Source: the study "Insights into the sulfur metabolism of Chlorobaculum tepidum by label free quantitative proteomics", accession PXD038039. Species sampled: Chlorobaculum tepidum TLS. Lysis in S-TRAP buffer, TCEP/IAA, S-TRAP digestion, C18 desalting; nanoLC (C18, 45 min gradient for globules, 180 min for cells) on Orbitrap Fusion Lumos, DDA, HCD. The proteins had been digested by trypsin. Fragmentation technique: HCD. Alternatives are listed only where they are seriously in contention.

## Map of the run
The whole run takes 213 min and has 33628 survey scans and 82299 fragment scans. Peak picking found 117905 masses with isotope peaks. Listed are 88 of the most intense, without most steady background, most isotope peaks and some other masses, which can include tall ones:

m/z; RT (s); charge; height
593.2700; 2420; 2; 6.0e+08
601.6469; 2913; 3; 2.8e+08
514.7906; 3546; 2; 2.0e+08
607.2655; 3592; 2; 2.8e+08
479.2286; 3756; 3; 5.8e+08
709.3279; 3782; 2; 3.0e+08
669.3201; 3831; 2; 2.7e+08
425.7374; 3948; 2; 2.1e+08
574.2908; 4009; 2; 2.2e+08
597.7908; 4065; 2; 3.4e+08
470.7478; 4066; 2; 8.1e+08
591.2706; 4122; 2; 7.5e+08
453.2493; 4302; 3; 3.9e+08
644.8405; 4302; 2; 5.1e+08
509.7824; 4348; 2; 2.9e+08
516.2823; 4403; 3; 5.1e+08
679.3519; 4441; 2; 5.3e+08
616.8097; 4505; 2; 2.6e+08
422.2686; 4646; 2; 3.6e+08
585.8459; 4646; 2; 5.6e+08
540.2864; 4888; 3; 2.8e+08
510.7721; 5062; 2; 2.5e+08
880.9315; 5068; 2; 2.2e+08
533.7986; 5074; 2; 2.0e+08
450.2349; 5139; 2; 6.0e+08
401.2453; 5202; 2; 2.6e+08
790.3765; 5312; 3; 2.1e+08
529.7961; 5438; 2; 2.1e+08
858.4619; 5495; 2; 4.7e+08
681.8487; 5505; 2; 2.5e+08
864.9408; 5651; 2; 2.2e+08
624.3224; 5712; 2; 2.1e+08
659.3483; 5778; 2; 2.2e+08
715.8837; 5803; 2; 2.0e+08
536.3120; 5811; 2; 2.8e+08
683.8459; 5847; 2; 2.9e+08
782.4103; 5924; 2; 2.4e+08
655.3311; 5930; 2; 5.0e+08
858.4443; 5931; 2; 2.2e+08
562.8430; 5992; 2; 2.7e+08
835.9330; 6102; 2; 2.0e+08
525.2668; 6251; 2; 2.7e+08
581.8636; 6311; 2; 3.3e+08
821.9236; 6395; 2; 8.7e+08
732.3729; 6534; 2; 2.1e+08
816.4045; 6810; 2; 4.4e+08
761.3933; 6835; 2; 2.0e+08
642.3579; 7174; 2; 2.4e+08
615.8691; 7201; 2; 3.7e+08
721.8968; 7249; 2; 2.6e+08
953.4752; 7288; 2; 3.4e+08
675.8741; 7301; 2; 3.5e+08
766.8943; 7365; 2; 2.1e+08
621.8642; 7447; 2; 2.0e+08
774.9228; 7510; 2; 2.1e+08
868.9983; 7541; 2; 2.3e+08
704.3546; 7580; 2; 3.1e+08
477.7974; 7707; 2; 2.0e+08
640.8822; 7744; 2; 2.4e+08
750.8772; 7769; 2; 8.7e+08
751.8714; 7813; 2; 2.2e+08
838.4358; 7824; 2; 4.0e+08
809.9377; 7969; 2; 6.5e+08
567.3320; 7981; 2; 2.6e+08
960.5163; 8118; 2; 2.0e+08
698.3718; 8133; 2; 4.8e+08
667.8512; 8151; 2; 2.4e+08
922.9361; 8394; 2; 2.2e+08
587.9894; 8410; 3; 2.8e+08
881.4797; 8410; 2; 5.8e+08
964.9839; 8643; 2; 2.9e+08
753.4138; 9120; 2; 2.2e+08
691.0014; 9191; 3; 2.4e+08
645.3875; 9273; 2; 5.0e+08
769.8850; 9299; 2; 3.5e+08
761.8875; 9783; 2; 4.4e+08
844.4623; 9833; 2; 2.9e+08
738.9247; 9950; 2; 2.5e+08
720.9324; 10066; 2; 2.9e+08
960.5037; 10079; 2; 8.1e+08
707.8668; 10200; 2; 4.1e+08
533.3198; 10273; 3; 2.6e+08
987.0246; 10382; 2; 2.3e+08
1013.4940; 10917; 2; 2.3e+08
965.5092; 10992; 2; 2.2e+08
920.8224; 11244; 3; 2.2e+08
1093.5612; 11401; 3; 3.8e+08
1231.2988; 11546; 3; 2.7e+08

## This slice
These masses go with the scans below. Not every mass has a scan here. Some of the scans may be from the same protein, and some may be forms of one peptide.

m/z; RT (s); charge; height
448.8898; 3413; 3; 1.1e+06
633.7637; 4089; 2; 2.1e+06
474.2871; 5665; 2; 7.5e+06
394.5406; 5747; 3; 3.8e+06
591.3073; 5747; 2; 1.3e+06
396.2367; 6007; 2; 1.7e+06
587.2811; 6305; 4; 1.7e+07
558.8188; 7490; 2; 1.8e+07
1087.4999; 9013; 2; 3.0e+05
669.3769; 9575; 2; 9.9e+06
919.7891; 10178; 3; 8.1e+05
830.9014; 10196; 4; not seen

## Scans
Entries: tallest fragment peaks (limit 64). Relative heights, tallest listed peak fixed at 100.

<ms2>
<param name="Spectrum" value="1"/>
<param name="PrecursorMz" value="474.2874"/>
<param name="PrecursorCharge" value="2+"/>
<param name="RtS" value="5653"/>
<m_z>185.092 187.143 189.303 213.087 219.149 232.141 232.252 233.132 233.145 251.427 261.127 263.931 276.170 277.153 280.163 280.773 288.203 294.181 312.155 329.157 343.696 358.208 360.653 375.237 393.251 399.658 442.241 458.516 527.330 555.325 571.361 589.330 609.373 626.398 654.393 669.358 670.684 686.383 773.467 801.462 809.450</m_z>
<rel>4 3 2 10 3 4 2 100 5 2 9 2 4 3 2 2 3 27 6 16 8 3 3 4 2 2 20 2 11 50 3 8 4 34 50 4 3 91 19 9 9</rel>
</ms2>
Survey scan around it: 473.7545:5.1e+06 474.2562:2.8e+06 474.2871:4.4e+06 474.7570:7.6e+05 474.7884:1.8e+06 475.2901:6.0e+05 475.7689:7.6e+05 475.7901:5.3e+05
Match: RGDIIVFK (confidence 0.99)
Peak assignments:
- 276.170: y2-H2O
- 277.153: y2-NH3
- 294.181: y2
- 329.157: b3
- 375.237: y3-H2O
- 393.251: y3
- 442.241: b4
- 527.330: a5
- 555.325: b5
- 626.398: a6
- 654.393: b6
- 773.467: a7
- 801.462: b7

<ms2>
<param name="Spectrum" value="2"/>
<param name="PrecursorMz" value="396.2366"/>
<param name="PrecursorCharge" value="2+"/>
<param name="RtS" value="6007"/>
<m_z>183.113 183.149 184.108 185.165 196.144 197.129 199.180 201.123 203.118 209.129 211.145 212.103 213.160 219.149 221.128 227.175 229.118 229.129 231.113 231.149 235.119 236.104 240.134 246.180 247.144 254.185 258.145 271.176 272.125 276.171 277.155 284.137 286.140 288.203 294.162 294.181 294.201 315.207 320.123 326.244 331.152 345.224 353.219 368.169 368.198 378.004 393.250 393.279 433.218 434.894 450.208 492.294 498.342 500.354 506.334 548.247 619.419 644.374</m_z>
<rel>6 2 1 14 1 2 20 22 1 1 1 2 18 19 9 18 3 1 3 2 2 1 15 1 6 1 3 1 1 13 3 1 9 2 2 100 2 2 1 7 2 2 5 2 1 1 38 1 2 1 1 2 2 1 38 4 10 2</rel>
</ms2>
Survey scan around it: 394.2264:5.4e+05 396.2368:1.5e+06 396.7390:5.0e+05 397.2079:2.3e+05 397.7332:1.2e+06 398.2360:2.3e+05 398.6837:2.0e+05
Against scan 1, this peptide measures about 156.10 Da lighter. The peaks in common include that scan's y2 and y3. Moved by the same mass: scan 1's b4 to 286.140 (b3 here).
Match: GDIIVFK (confidence 0.98)
Peak assignments:
- 185.165: IV-CO internal
- 199.180: II-CO internal
- 201.123: DI-CO internal
- 213.160: IV internal
- 219.149: VF-CO internal
- 227.175: II internal
- 229.118: DI internal
- 247.144: VF internal
- 258.145: a3
- 276.171: y2-H2O
- 277.155: y2-NH3
- 286.140: b3
- 294.181: y2
- 326.244: IIV internal
- 393.250: y3
- 506.334: y4
- 619.419: y5

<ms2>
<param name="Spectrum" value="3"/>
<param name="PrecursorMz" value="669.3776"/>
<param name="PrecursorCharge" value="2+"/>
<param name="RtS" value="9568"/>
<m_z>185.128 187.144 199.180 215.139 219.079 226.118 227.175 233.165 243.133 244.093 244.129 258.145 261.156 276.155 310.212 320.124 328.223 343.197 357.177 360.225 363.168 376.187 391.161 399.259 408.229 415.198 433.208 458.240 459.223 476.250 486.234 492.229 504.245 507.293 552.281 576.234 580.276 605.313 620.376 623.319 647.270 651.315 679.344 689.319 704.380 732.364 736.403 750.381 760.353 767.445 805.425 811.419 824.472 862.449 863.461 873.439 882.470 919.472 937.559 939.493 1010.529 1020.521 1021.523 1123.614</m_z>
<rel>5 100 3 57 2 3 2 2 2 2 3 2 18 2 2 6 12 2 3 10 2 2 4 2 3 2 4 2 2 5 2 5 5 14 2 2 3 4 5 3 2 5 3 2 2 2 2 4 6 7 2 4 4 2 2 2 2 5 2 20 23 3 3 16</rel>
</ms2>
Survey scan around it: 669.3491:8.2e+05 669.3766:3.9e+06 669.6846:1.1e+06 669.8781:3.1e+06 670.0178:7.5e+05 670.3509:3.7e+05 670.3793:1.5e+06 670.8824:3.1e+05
Match: TLLAGDFLFVNK (confidence 0.99)
Peak assignments:
- 185.128: LA internal
- 187.144: a2
- 199.180: LL-CO internal
- 215.139: b2
- 227.175: LL internal
- 244.093: AGD internal
- 244.129: y2-NH3
- 261.156: y2
- 310.212: b3-H2O
- 320.124: GDF internal
- 328.223: b3
- 343.197: y3-NH3
- 357.177: LAGD internal
- 360.225: y3
- 376.187: DFL internal
- 391.161: AGDF internal
- 399.259: b4
- 408.229: FLF internal
- 433.208: GDFL internal
- 507.293: y4
- 620.376: y5
- 767.445: y6
- 882.470: y7
- 939.493: y8
- 1010.529: y9
- 1123.614: y10

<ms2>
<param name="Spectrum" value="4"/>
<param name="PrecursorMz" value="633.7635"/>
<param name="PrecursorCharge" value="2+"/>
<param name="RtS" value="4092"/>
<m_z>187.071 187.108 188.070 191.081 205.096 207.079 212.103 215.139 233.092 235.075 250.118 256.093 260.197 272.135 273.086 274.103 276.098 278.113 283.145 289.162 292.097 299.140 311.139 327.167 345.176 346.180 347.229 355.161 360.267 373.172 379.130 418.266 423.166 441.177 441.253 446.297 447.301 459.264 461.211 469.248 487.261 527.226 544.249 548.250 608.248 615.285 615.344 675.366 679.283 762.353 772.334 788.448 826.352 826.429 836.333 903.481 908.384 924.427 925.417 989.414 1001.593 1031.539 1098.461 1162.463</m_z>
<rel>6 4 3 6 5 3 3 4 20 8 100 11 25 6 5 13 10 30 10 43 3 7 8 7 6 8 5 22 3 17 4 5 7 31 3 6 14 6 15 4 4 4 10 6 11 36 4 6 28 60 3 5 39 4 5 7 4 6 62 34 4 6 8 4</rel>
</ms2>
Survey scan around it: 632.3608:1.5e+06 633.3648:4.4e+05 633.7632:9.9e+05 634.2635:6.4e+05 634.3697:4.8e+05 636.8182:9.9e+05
Match: NYYFAM[Oxidation]GDNR (confidence 0.99)
Peak assignments:
- 250.118: a2
- 272.135: y2-NH3
- 278.113: b2
- 289.162: y2
- 423.166: b3-H2O
- 441.177: b3
- 461.211: y4
- 544.249: y5-CH4SO
- 608.248: y5
- 615.285: y6-CH4SO
- 679.283: y6
- 762.353: y7-CH4SO
- 826.352: y7
- 925.417: y8-CH4SO
- 989.414: y8

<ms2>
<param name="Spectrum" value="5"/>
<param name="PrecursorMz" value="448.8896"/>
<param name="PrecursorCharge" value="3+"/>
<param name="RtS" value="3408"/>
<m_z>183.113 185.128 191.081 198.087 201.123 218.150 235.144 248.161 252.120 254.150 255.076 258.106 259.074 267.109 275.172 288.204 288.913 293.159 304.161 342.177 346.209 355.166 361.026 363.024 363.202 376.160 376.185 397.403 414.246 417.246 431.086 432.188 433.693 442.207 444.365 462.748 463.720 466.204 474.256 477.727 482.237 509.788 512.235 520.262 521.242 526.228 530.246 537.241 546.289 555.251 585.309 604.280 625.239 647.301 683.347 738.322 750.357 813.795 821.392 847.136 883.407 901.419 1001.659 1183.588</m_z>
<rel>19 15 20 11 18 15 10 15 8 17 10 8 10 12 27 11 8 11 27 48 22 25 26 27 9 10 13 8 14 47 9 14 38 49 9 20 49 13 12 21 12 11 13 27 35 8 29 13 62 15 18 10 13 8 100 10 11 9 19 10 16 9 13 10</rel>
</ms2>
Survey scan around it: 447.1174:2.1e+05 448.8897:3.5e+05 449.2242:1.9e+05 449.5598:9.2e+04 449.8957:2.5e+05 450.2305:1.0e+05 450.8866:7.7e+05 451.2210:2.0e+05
Match: none found

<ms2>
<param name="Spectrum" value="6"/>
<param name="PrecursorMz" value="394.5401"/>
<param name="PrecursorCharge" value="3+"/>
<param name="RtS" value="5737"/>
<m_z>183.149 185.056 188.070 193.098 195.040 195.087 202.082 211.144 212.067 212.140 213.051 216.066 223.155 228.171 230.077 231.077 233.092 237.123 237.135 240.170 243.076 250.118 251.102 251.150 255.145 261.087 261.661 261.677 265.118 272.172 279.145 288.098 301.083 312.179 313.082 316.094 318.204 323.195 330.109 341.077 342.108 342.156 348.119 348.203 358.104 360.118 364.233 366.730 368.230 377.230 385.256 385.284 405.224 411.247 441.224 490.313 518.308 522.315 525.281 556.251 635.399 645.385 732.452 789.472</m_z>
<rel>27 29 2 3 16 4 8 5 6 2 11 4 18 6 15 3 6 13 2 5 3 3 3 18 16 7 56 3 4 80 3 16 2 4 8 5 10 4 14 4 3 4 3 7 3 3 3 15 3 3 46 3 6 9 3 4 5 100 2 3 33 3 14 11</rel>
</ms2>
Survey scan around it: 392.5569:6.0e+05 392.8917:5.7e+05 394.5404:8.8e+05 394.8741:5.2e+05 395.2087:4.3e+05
Match: DNYGPIHIPR (confidence 0.99)
Peak assignments:
- 183.149: PI-CO internal
- 202.082: a2
- 211.144: PI internal
- 212.067: b2-H2O
- 213.051: b2-NH3
- 223.155: IH-CO internal
- 230.077: b2
- 251.150: IH internal
- 255.145: y2-NH3
- 261.661: y4++
- 272.172: y2
- 318.204: y5++
- 348.203: PIH internal
- 364.233: IHI internal
- 366.730: y6++
- 368.230: y3-NH3
- 385.256: y3
- 405.224: GPIH internal
- 522.315: y4
- 525.281: y9-NH3++
- 635.399: y5
- 732.452: y6
- 789.472: y7
Probable second peptide in the scan: HGFVDTIVHR/3 at m/z 394.21, with b2 195.087, y2 312.179, b3 342.156, y3 411.247, b4 441.224, b5 556.251

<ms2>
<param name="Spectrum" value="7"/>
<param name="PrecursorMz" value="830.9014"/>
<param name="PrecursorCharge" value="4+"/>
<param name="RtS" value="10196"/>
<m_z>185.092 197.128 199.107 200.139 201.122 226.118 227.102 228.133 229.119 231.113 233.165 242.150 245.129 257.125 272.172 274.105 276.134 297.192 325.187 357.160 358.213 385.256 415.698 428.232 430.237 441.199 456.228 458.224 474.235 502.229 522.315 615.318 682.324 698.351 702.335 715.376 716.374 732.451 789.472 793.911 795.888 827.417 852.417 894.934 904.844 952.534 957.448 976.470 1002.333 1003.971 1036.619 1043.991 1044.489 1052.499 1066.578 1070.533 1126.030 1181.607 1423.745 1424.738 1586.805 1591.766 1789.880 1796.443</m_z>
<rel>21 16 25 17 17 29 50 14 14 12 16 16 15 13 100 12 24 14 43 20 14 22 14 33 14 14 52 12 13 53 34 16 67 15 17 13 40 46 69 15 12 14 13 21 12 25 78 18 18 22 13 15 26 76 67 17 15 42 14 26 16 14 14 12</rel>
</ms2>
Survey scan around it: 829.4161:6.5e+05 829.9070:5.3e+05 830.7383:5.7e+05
Against scan 6, the neutral mass is about 2138.98 Da heavier. The peaks in common include that scan's y2, y3, y4, y6 and y7.
Match: MPAGVPEFQIFPSMSDYNKDNYGPIHIPR (confidence 0.99)
Peak assignments:
- 185.092: PS internal
- 197.128: VP internal
- 199.107: PE-CO internal
- 226.118: PAG internal
- 227.102: PE internal
- 228.133: AGV internal
- 242.150: QI internal
- 245.129: FP internal
- 272.172: y2
- 276.134: FQ internal
- 325.187: PAGV internal
- 357.160: b4
- 358.213: y6-NH3++
- 385.256: y3
- 428.232: a5
- 456.228: b5
- 502.229: PEFQ internal
- 522.315: y4
- 615.318: PEFQI internal
- 682.324: b7
- 732.451: y6
- 789.472: y7
- 793.911: y13++
- 894.934: y15++
- 952.534: y8
- 957.448: b9
- 1003.971: y17++
- 1043.991: y18-NH3++
- 1044.489: y18-NH3++ 13C
- 1052.499: y18++
- 1066.578: y9
- 1070.533: b10
- 1126.030: y19++
- 1181.607: y10
- 1423.745: y12
- 1586.805: y13

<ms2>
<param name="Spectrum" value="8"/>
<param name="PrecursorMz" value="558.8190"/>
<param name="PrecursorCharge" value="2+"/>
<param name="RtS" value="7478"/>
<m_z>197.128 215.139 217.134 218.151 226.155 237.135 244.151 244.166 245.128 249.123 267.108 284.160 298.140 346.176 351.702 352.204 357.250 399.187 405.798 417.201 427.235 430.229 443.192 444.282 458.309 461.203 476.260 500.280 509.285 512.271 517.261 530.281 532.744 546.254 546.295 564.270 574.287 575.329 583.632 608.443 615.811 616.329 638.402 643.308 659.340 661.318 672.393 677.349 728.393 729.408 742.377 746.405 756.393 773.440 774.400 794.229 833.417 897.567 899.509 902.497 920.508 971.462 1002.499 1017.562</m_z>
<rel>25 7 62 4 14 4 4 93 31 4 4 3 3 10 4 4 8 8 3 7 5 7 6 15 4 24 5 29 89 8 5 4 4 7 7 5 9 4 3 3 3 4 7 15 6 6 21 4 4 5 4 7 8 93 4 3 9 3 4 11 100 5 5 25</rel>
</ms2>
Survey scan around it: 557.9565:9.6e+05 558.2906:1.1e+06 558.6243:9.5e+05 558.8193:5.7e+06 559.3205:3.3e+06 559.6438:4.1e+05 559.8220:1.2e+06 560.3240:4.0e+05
Match: VPFTDISLPK (confidence 0.99)
Peak assignments:
- 197.128: b2
- 217.134: PF-CO internal
- 226.155: y2-H2O
- 244.166: y2
- 245.128: PF internal
- 249.123: FT internal
- 346.176: PFT internal
- 357.250: y3
- 417.201: TDIS internal
- 427.235: b4-H2O
- 444.282: y4
- 461.203: PFTD internal
- 500.280: y9-H2O++
- 509.285: y9++
- 574.287: PFTDI internal
- 661.318: PFTDIS internal
- 672.393: y6
- 742.377: b7-H2O
- 773.440: y7
- 902.497: y8-H2O
- 920.508: y8
- 1017.562: y9
Probable second peptide in the scan: HVPAAVEEIIVSPDAK/3 at m/z 558.97, with y2 218.151, b2 237.135, y4 430.229, b5 476.260, y5 517.261, b6 575.329, y6 616.329, b8 833.417

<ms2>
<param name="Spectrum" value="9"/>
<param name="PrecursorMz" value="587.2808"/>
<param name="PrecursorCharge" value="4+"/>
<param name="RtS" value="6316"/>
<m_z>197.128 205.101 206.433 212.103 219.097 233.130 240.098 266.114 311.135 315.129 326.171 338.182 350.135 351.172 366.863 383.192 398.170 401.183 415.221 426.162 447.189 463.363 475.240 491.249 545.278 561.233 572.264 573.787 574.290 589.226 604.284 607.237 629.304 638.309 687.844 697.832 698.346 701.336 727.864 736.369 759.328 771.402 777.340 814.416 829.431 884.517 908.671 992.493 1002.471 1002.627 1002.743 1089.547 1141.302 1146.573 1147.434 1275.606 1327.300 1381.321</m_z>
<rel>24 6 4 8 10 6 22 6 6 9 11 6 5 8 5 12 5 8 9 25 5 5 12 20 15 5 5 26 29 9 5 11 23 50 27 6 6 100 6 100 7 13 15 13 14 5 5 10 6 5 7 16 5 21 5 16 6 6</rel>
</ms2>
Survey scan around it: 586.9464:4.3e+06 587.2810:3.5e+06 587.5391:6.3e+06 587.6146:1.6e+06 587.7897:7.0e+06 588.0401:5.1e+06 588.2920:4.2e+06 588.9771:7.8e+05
Match: unassigned
Some peaks fit a peptide that may have been co-isolated: EQADYIGVPVEGPYKPEHYR/4 at m/z 587.54, with y2 338.182, y3 475.240, y4 604.284, b5 607.237, y5 701.336, b7 777.340, y6 829.431, y7 992.493, y8 1089.547, y9 1146.573, y10 1275.606

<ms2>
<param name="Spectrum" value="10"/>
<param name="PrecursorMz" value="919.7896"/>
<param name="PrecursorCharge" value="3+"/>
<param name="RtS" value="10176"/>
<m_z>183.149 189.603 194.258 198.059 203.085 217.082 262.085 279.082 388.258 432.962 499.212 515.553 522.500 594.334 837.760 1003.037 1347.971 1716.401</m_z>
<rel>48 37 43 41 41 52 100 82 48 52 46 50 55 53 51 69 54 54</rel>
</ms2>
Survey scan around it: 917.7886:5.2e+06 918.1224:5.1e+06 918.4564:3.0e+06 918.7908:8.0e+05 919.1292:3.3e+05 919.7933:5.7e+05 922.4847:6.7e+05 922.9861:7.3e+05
Match: unassigned

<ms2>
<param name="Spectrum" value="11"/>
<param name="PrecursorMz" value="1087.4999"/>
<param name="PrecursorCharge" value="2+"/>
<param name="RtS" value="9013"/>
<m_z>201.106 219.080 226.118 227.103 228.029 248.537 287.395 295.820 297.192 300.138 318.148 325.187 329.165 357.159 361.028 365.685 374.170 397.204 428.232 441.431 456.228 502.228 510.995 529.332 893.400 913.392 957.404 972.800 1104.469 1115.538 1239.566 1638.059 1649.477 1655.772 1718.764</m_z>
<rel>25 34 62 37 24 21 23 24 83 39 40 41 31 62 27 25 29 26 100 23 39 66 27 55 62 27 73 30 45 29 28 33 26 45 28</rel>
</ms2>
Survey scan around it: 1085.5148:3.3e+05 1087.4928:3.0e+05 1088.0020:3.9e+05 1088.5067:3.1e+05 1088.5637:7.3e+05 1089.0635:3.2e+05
Match: MPAGVPEFQIFPSM[Oxidation]SDYNK (confidence 0.90)
Peak assignments:
- 201.106: a2
- 226.118: PAG internal
- 300.138: b3
- 325.187: PAGV internal
- 329.165: a4
- 357.159: b4
- 374.170: PEF internal
- 428.232: a5
- 456.228: b5
- 502.228: PEFQ internal
- 893.400: y8-CH4SO
- 957.404: y8
- 1104.469: y9
- 1718.764: y14

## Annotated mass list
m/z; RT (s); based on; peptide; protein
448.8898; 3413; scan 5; unknown; -
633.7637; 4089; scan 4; NYYFAM[Oxidation]GDNR; lepB
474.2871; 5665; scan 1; RGDIIVFK; lepB
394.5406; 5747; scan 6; DNYGPIHIPR; lepB
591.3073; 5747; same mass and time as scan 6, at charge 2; DNYGPIHIPR; lepB
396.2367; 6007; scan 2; GDIIVFK; lepB
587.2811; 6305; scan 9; unknown; -
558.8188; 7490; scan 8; VPFTDISLPK; lepB
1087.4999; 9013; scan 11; MPAGVPEFQIFPSM[Oxidation]SDYNK; lepB
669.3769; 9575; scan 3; TLLAGDFLFVNK; lepB
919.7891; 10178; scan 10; unknown; -
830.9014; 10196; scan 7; MPAGVPEFQIFPSMSDYNKDNYGPIHIPR; lepB

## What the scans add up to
- Scans 1, 2, 3, 4, 6, 7, 8 and 11: 8 peptides of Signal peptidase I (lepB, Q8KCH1). These scans cover residues 52-63, 70-79, 85-92, 140-168 and 216-225 of its 280 residues.